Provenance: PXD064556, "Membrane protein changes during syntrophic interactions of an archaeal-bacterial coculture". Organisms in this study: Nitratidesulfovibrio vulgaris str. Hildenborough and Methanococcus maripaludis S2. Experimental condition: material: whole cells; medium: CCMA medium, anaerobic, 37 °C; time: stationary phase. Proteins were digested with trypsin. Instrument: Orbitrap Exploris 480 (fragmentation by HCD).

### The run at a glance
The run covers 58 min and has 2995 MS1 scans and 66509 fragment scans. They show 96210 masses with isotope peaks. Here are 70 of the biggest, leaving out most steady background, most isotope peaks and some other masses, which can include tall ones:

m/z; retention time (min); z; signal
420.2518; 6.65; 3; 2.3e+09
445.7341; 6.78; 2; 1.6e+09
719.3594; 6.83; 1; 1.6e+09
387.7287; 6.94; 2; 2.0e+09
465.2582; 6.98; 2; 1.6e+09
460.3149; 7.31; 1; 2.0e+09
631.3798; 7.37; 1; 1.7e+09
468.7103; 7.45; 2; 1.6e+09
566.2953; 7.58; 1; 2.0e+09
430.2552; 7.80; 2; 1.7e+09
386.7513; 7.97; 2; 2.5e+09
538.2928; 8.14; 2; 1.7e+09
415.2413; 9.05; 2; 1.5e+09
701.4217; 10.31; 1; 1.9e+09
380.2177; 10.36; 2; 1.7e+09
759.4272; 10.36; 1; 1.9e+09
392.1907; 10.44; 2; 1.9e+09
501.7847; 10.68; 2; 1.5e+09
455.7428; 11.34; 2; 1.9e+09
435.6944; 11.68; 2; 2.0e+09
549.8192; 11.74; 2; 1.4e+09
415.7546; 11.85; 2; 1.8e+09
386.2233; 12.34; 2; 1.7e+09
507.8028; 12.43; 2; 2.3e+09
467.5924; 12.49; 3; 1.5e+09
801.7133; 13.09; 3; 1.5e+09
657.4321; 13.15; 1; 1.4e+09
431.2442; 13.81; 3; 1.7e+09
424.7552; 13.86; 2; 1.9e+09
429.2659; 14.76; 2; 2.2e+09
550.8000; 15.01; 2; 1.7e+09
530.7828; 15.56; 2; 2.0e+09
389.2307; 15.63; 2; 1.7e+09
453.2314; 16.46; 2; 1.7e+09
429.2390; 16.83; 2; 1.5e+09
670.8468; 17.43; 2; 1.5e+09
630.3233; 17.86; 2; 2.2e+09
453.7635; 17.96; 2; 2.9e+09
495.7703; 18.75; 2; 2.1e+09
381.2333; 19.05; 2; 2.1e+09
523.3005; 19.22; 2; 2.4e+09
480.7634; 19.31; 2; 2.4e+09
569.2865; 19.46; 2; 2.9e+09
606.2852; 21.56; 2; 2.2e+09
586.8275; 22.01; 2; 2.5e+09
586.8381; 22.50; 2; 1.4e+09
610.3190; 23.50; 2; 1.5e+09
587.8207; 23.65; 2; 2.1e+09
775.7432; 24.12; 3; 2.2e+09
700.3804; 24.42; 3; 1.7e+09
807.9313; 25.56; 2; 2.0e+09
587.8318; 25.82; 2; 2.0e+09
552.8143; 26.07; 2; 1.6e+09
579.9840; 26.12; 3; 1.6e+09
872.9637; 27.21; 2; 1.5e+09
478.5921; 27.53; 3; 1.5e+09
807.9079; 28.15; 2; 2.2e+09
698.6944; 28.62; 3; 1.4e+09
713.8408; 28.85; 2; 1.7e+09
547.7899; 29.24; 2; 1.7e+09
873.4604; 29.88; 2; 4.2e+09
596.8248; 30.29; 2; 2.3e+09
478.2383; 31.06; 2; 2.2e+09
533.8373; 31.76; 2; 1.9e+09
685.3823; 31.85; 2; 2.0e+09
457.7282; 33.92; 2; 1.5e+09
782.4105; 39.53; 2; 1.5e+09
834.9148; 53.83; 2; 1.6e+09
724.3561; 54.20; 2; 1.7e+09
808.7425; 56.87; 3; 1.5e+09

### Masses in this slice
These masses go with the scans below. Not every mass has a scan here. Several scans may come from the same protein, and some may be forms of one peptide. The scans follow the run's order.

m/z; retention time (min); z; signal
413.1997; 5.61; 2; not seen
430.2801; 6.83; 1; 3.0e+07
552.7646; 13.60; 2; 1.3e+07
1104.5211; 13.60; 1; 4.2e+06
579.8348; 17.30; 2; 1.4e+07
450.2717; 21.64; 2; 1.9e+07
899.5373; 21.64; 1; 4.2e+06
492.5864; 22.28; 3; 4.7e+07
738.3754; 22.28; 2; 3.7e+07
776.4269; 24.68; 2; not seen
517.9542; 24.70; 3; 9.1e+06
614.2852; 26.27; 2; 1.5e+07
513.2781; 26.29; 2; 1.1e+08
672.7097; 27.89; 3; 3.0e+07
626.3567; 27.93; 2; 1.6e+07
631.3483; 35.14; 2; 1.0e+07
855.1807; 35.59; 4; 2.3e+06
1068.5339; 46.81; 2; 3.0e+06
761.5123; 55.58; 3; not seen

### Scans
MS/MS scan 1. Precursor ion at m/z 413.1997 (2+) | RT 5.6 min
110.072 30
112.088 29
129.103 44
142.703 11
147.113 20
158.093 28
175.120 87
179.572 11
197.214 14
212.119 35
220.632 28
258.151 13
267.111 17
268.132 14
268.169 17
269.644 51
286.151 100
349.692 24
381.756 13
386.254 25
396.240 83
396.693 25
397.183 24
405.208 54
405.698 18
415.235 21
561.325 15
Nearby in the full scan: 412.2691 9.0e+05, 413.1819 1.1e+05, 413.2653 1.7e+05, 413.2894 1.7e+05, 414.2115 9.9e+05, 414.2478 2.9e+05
Candidate sequences: no confident match

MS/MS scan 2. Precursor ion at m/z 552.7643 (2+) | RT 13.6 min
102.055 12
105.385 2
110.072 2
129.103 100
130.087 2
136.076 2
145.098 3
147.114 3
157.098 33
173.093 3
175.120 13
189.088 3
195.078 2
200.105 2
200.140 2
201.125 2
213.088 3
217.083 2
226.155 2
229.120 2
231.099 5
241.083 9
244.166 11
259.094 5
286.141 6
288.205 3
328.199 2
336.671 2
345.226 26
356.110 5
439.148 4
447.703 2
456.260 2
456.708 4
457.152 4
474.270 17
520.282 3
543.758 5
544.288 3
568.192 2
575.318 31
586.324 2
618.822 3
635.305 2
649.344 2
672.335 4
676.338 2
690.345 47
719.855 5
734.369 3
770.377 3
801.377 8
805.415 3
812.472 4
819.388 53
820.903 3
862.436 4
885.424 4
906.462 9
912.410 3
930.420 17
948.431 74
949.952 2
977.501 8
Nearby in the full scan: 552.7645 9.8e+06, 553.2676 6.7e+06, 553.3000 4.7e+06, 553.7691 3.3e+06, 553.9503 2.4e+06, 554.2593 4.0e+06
Candidate sequences:
1) GVEEDTEGIR (almost certain, 99%)
Source protein: Related to iron-sulfur flavoprotein of Methanosarcina thermophila (MMP1166, Q6LY27, Methanococcus maripaludis)
Explained peaks: immonium E (102.06); a2 (129.10); b2 (157.10); y1 (175.12); int DT-28 (189.09); int VE-28 (201.13); int TE-18 (213.09); int DT (217.08); int VE (229.12); int TE (231.10); int EE-18 (241.08); int EE (259.09); b3 (286.14); y2 (288.21); y3-17 (328.20); y6-18^2+ (336.67); y3 (345.23); y4-18 (456.26); y4 (474.27); prec-18^2+ (543.76); y5 (575.32); y6-18 (672.34); y6 (690.35); y7-18 (801.38); y7 (819.39); y8 (948.43)
Probable second peptide in the scan: KATAVDFEPK, 2+, precursor 553.30. Ions: y1 (147.11); b2 (200.14); y2 (244.17); y4 (520.28); b6 (586.32); y5 (635.31); y7 (805.42); b8 (862.44); y8 (906.46); y9 (977.50)

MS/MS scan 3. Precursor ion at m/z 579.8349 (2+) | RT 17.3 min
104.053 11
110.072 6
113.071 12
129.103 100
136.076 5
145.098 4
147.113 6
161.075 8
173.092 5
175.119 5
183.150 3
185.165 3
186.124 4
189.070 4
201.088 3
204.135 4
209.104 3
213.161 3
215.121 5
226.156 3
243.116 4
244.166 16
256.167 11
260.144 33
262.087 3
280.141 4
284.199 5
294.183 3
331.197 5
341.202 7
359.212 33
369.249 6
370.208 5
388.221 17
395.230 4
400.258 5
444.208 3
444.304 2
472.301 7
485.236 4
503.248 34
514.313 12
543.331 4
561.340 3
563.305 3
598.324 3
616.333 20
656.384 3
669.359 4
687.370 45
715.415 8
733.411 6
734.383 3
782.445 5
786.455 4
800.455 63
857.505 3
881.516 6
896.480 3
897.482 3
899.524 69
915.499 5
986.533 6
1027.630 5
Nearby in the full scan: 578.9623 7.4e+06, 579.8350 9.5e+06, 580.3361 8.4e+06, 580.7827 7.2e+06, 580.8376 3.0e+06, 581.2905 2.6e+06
Candidate sequences:
1) MKILGISGSPR (highly likely, 90%)
Source protein: Related to iron-sulfur flavoprotein of Methanosarcina thermophila (MMP1166, Q6LY27, Methanococcus maripaludis)
Explained peaks: immonium M (104.05); y1 (175.12); b2-17 (243.12); b2 (260.14); y5-18 (485.24); y5 (503.25); y10^2+ (514.31); b5 (543.33); y6-18 (598.32); y6 (616.33); b8-18 (782.45); y8 (786.46); b8 (800.46); y9-18 (881.52); y9 (899.52); y10 (1027.63)

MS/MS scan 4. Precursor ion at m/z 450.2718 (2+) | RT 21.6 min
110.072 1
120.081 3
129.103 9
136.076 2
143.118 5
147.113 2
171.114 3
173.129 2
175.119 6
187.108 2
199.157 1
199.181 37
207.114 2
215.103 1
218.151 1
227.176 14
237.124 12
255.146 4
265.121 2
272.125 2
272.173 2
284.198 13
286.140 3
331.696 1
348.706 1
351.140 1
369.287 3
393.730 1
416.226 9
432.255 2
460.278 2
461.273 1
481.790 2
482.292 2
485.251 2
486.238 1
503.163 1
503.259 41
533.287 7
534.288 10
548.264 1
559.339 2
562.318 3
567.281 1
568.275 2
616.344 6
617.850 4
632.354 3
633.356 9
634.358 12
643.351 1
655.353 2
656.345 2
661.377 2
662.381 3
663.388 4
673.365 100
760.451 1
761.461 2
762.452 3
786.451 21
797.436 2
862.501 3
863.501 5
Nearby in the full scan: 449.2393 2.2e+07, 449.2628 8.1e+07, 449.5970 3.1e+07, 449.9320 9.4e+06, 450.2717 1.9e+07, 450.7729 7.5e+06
Against scan 3, this peptide measures about 259.13 Da lighter. Recurring here: that scan's y1, y5, y6 and y8. Moved by the same mass: that scan's b5 to 284.20 (b3 here).
Candidate sequences:
1) ILGISGSPR (almost certain, 99%)
Source protein: Related to iron-sulfur flavoprotein of Methanosarcina thermophila (MMP1166, Q6LY27, Methanococcus maripaludis)
Explained peaks: y1 (175.12); a2 (199.18); b2 (227.18); y2-17 (255.15); y2 (272.17); b3 (284.20); y8^2+ (393.73); y4 (416.23); y5-18 (485.25); y5 (503.26); y6 (616.34); y7-18 (655.35); y7-17 (656.35); y7 (673.37); y8 (786.45)
Probable second peptide in the scan: LGDVVTVKPGFGR, 3+, precursor 448.93. Ions: b2 (171.11); b3 (286.14); y5 (533.29); y6 (661.38); y7 (760.45)

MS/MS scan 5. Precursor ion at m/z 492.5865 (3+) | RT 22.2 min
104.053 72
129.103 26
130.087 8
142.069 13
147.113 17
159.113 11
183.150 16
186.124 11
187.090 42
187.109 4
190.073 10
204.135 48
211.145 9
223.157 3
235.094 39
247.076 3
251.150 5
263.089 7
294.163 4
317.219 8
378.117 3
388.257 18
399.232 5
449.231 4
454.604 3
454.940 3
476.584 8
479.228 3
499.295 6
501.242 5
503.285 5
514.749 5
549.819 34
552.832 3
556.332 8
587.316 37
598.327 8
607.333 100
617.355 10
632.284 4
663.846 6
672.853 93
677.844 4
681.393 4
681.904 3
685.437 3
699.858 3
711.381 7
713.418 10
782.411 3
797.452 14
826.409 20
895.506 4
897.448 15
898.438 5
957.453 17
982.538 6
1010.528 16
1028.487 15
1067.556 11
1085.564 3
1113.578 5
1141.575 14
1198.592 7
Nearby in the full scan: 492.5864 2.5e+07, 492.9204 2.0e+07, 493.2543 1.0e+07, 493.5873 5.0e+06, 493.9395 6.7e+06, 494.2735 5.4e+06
Candidate sequences:
1) MMDTQRPLDALGK (almost certain, 99%)
Source protein: Putative snRNP Sm-like protein (MMP1148, Q6LY45, Methanococcus maripaludis)
Explained peaks: immonium M (104.05); y1-18 (129.10); y1-17 (130.09); y1 (147.11); y3^2+ (159.11); int PL-28 (183.15); y2-18 (186.12); y2-17 (187.11); y2 (204.14); int PL (211.15); a2 (235.09); int MD (247.08); b2 (263.09); y3 (317.22); b3 (378.12); y4 (388.26); y9^2+ (499.30); int DTQR (501.24); y5 (503.29); y10^2+ (549.82); y11-18^2+ (598.33); y11^2+ (607.33); y12-18^2+ (663.85); y12^2+ (672.85); y7 (713.42)

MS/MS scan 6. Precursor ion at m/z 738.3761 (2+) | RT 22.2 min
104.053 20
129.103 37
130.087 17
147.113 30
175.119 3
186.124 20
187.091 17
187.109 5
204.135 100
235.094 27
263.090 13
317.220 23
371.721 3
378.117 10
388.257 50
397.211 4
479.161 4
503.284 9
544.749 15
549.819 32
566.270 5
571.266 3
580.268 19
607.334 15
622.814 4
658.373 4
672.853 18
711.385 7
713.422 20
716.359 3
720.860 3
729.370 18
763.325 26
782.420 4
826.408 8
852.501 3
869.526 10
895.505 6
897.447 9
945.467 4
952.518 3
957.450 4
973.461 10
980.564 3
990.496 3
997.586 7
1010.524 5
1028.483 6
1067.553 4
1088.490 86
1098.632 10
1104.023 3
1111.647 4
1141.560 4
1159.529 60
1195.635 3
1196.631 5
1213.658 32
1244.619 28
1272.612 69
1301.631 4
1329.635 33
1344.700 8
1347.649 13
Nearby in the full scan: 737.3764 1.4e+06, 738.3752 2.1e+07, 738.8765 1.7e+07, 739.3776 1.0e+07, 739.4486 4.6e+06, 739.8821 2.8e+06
Same neutral mass as scan 5, in a different charge state and at about the same time. Recurring here: scan 5's y2, y3, y4, y5, y7, y10^2+, y11^2+ and y12^2+.
Candidate sequences:
1) MMDTQRPLDALGK (almost certain, 99%)
Source protein: Putative snRNP Sm-like protein (MMP1148, Q6LY45, Methanococcus maripaludis)
Explained peaks: immonium M (104.05); y1-18 (129.10); y1-17 (130.09); y1 (147.11); y2-18 (186.12); y2-17 (187.11); y2 (204.14); a2 (235.09); b2 (263.09); y3 (317.22); b3 (378.12); y4 (388.26); int PLDA (397.21); b4 (479.16); y5 (503.28); b9^2+ (544.75); y10^2+ (549.82); b10-18^2+ (571.27); b10^2+ (580.27); y11^2+ (607.33); y12^2+ (672.85); y7 (713.42); prec-18^2+ (729.37); b6 (763.33); y8-17 (852.50); y8 (869.53); a8 (945.47); b8 (973.46); y9-17 (980.56); y9 (997.59); b9 (1088.49); y10 (1098.63); b10 (1159.53); y11-17 (1196.63); y11 (1213.66); a11 (1244.62); b11 (1272.61); a12 (1301.63); b12 (1329.64); y12 (1344.70)

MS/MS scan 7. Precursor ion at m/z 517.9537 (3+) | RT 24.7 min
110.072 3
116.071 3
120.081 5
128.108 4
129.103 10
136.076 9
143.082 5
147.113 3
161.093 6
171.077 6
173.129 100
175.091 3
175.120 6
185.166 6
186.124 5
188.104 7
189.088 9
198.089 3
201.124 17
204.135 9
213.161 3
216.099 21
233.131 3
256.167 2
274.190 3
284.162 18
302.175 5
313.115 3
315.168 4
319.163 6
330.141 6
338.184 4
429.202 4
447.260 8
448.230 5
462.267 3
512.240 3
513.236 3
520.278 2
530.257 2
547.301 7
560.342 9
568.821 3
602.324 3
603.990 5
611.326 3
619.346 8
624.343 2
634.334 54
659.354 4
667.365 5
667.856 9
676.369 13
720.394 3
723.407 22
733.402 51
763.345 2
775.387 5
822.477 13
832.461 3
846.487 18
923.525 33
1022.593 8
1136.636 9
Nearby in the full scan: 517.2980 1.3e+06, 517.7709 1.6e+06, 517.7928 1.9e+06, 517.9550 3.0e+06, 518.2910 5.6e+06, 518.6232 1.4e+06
Candidate sequences:
1) SINTNVTVYLKDGK (almost certain, 99%)
Source protein: Putative snRNP Sm-like protein (MMP1148, Q6LY45, Methanococcus maripaludis)
Explained peaks: y1-18 (129.10); immonium Y (136.08); y1 (147.11); a2 (173.13); y2-18 (186.12); int NT-28 (188.10); int NT-18 (198.09); b2 (201.12); y2 (204.14); int NT (216.10); b3 (315.17); y3 (319.16); int NTN (330.14); y4 (447.26); y8^2+ (462.27); b5-17 (513.24); int YLKD (520.28); b5 (530.26); y5 (560.34); y10^2+ (568.82); y11^2+ (619.35); y12-18^2+ (667.37); y12-17^2+ (667.86); y12^2+ (676.37); y6 (723.41); y7 (822.48); y8 (923.53); y9 (1022.59); y10 (1136.64)

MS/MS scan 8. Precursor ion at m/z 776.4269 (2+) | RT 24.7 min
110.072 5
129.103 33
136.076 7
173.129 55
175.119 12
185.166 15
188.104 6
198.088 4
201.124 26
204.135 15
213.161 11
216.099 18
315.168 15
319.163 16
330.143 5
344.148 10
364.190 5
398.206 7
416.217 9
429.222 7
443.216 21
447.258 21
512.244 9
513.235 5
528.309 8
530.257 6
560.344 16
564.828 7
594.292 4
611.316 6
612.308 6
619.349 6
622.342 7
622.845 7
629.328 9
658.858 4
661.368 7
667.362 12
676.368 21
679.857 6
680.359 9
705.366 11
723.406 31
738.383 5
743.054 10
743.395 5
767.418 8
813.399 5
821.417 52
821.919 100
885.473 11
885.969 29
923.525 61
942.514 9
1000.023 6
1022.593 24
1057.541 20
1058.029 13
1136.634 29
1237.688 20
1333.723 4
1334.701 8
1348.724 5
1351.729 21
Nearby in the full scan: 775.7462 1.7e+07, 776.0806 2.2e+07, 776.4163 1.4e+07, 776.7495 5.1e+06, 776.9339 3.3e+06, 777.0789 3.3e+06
Same neutral mass as scan 7, at another charge and at about the same time. Shared peaks include that scan's y4, y5, y6, y8, y9, y10, y11^2+ and y12^2+.
Candidate sequences:
1) SINTNVTVYLKDGK (almost certain, 99%)
Source protein: Putative snRNP Sm-like protein (MMP1148, Q6LY45, Methanococcus maripaludis)
Explained peaks: y1-18 (129.10); immonium Y (136.08); a2 (173.13); int NT-28 (188.10); int NT-18 (198.09); b2 (201.12); y2 (204.14); int NT (216.10); b3 (315.17); y3 (319.16); int NTN (330.14); int TVY (364.19); b4-18 (398.21); b4 (416.22); y4 (447.26); b5-18 (512.24); b5-17 (513.24); b5 (530.26); y5 (560.34); b6-18 (611.32); b6-17 (612.31); y11^2+ (619.35); b6 (629.33); y12-18^2+ (667.36); y12^2+ (676.37); y6 (723.41); prec-18^2+ (767.42); y8 (923.53); y9 (1022.59); y10 (1136.63); y11 (1237.69); y12-18 (1333.72); y12-17 (1334.70); b12 (1348.72); y12 (1351.73)

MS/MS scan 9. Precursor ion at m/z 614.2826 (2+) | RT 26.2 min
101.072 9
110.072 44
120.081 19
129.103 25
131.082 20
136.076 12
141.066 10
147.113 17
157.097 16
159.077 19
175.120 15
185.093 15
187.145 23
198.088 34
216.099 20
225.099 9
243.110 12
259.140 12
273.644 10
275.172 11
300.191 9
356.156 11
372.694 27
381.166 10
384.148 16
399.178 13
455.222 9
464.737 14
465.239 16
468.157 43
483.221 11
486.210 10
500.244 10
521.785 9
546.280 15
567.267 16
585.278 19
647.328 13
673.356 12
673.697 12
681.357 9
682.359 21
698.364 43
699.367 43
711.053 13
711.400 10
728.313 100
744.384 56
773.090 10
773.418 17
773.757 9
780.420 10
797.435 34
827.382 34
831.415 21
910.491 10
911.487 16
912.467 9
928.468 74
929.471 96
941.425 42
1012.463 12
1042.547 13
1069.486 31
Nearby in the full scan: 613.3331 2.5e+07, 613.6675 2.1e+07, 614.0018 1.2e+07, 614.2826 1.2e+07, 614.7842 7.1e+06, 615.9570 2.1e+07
Candidate sequences: unidentified
Some peaks fit a peptide that may have been co-isolated: NFHSVLVLPSPTHYAR, 3+, precursor 613.33. Ions: y1 (175.12); b3 (399.18); b4 (486.21); y4 (546.28); b5 (585.28); y5 (647.33); b6 (698.36); b7 (797.44); y7 (831.42); y8 (928.47)

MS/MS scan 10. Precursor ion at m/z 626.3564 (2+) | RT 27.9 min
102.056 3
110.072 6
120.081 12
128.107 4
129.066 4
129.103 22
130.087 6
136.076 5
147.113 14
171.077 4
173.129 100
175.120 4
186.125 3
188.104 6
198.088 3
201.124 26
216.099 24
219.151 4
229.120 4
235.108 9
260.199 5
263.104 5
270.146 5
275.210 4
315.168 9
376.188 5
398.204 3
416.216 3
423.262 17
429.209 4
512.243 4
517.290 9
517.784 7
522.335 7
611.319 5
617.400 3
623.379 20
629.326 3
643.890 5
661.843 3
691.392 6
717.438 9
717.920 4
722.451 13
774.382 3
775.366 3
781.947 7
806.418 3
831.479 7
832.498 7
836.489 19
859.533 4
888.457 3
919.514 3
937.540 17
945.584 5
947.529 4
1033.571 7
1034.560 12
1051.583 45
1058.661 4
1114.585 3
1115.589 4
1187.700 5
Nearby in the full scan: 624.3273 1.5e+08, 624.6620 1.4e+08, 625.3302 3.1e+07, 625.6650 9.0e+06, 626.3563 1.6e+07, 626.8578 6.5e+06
Against scan 8, this peptide measures about 300.14 Da lighter. The peaks in common include scan 8's b2, b3, b4 and b6. Moved by the same mass: that scan's y4 to 147.11 (y1 here), y5 to 260.20 (y2 here), y6 to 423.26 (y3 here), y8 to 623.38 (y5 here), y9 to 722.45 (y6 here).
Candidate sequences:
1) SINTNVTVYLK (almost certain, 99%)
Source protein: Putative snRNP Sm-like protein (MMP1148, Q6LY45, Methanococcus maripaludis)
Explained peaks: y1-18 (129.10); y1-17 (130.09); immonium Y (136.08); y1 (147.11); a2 (173.13); int NT-28 (188.10); int NT-18 (198.09); b2 (201.12); int NT (216.10); y2 (260.20); b3 (315.17); b4-18 (398.20); b4 (416.22); y3 (423.26); int NTNV (429.21); b5-18 (512.24); y9-18^2+ (517.29); y9-17^2+ (517.78); y4 (522.34); b6-18 (611.32); y5 (623.38); b6 (629.33); y6 (722.45); y7 (836.49); y8 (937.54); y9-18 (1033.57); y9-17 (1034.56); y9 (1051.58)

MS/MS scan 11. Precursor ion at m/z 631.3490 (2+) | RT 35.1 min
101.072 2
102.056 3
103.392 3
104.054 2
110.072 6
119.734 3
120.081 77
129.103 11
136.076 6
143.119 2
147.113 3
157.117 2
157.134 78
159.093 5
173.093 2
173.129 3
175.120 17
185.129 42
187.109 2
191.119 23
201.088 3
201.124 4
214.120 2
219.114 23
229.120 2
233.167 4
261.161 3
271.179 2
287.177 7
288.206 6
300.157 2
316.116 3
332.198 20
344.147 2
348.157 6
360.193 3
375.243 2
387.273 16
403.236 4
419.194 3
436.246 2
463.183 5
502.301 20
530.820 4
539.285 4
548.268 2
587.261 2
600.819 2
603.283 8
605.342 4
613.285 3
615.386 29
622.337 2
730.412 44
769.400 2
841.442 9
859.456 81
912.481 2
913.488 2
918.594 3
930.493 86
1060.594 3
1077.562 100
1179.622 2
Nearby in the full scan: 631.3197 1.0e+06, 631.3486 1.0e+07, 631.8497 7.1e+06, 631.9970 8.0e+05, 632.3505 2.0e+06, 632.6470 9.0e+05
Candidate sequences:
1) AIFAEDIDVLR (almost certain, 99%)
Source protein: Related to iron-sulfur flavoprotein of Methanosarcina thermophila (MMP1166, Q6LY27, Methanococcus maripaludis)
Explained peaks: immonium E (102.06); immonium F (120.08); a2 (157.13); int AE-28 (173.09); y1 (175.12); b2 (185.13); int FA-28 (191.12); int AE (201.09); int DI-28 (201.12); int FA (219.11); int DI (229.12); int IF-28 (233.17); int IF (261.16); y2-17 (271.18); y2 (288.21); int AED (316.12); b3 (332.20); int DID (344.15); int FAE (348.16); a4 (375.24); y3 (387.27); b4 (403.24); int FAED (463.18); y4 (502.30); y9^2+ (539.29); y5 (615.39); prec-18^2+ (622.34); y6 (730.41); y7-18 (841.44); y7 (859.46); y8-18 (912.48); y8-18 isotope (913.49); y8 (930.49); y9 (1077.56)

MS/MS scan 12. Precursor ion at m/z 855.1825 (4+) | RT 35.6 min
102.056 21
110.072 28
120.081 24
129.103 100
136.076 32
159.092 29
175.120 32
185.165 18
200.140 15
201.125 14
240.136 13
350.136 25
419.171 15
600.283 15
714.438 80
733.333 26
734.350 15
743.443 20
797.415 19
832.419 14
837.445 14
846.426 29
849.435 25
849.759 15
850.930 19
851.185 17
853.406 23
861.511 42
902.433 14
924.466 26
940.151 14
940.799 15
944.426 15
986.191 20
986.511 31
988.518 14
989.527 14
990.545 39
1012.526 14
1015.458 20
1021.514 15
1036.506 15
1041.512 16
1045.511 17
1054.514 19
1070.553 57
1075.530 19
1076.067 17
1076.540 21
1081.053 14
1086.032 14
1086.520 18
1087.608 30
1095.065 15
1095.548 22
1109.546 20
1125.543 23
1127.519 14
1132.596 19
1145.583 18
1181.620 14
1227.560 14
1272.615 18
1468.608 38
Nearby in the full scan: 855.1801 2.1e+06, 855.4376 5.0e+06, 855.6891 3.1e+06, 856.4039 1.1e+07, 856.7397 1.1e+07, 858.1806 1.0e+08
Candidate sequences:
1) AYDLHMNVALENAKIENDEEKEFPMLVVR (highly likely, 90%)
Source protein: Putative snRNP Sm-like protein (MMP1148, Q6LY45, Methanococcus maripaludis)
Explained peaks: immonium E (102.06); immonium H (110.07); immonium F (120.08); immonium Y (136.08); y1 (175.12); b3 (350.14); b5 (600.28); y6 (714.44); prec-17^4+ (850.93); prec-17^4+ isotope (851.19); y7 (861.51); y15^2+ (924.47); y24^3+ (940.15); b8 (944.43); y16^2+ (988.52); y8 (990.55); b9 (1015.46); y18^2+ (1081.05); b19^2+ (1086.03); y19^2+ (1145.58)

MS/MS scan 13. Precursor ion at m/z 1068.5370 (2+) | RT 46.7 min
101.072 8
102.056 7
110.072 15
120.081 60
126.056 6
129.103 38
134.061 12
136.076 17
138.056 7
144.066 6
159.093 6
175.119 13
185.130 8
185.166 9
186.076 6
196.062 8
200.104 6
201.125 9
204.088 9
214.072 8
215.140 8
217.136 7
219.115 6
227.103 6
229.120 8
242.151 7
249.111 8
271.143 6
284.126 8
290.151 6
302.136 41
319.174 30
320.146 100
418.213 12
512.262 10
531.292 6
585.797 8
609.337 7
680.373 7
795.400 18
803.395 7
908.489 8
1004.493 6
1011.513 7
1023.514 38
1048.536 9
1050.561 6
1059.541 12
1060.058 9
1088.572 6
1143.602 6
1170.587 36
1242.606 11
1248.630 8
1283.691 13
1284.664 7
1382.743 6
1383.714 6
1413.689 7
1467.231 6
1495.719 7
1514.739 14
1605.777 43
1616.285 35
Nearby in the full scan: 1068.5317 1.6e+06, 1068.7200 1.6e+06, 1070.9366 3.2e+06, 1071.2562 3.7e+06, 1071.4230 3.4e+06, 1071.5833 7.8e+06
Candidate sequences:
1) FAAQLPEMSLAQETLEAMR (highly likely, 90%)
Source protein: tRNA nucleotidyltransferase, putative (DVU_1836, Q72B04, Nitratidesulfovibrio vulgaris)
Explained peaks: immonium Q (101.07); immonium E (102.06); immonium F (120.08); y1 (175.12); b2 (219.12); int AAQ (271.14); b3 (290.15); b4 (418.21); b5 (531.29); y14^2+ (803.40); prec-18^2+ (1059.54); b10 (1088.57); y10-18 (1143.60); y11 (1248.63); y14 (1605.78)

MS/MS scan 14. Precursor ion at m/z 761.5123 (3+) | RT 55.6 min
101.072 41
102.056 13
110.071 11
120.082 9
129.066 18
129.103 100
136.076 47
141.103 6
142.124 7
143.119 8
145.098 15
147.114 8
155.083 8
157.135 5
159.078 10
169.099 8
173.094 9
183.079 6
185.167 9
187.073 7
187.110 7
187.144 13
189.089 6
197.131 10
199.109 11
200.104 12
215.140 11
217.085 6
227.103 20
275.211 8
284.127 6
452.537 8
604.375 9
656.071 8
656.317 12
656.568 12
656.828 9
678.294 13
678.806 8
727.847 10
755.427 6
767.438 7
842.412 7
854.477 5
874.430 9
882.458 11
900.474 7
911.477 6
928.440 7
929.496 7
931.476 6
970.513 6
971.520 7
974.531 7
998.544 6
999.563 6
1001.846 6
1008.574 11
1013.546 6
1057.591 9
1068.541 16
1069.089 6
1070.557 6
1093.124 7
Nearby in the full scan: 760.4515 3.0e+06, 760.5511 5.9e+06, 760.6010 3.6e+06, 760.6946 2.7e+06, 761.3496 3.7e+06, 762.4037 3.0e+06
Candidate sequences: none found

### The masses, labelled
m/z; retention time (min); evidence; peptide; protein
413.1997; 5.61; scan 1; unassigned; -
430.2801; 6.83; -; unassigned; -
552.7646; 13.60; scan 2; GVEEDTEGIR; Related to iron-sulfur flavoprotein of Methanosarcina thermophila (Q6LY27)
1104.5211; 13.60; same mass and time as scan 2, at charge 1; GVEEDTEGIR; Related to iron-sulfur flavoprotein of Methanosarcina thermophila (Q6LY27)
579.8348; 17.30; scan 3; MKILGISGSPR; Related to iron-sulfur flavoprotein of Methanosarcina thermophila (Q6LY27)
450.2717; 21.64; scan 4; ILGISGSPR; Related to iron-sulfur flavoprotein of Methanosarcina thermophila (Q6LY27)
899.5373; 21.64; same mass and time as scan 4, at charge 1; ILGISGSPR; Related to iron-sulfur flavoprotein of Methanosarcina thermophila (Q6LY27)
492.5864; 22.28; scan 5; MMDTQRPLDALGK; Putative snRNP Sm-like protein (Q6LY45)
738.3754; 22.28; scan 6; MMDTQRPLDALGK; Putative snRNP Sm-like protein (Q6LY45)
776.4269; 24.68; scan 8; SINTNVTVYLKDGK; Putative snRNP Sm-like protein (Q6LY45)
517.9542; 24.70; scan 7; SINTNVTVYLKDGK; Putative snRNP Sm-like protein (Q6LY45)
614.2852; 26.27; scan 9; unassigned; -
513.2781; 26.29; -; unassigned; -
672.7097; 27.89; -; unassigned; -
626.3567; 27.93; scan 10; SINTNVTVYLK; Putative snRNP Sm-like protein (Q6LY45)
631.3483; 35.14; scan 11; AIFAEDIDVLR; Related to iron-sulfur flavoprotein of Methanosarcina thermophila (Q6LY27)
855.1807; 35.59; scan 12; AYDLHMNVALENAKIENDEEKEFPMLVVR; Putative snRNP Sm-like protein (Q6LY45)
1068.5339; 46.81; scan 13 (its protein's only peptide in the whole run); FAAQLPEMSLAQETLEAMR; tRNA nucleotidyltransferase, putative (Q72B04) (rests on one peptide)
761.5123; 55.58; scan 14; unassigned; -

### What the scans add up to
- Scans 2, 3, 4 and 11: 4 peptides of Related to iron-sulfur flavoprotein of Methanosarcina thermophila (MMP1166, Q6LY27, Methanococcus maripaludis). These scans cover residues 1-11, 102-112 and 170-179 of its 197 residues.
- Scans 5, 6, 7, 8, 10 and 12: 4 peptides of Putative snRNP Sm-like protein (MMP1148, Q6LY45, Methanococcus maripaludis). These scans cover residues 1-27 and 35-63 of its 72 residues.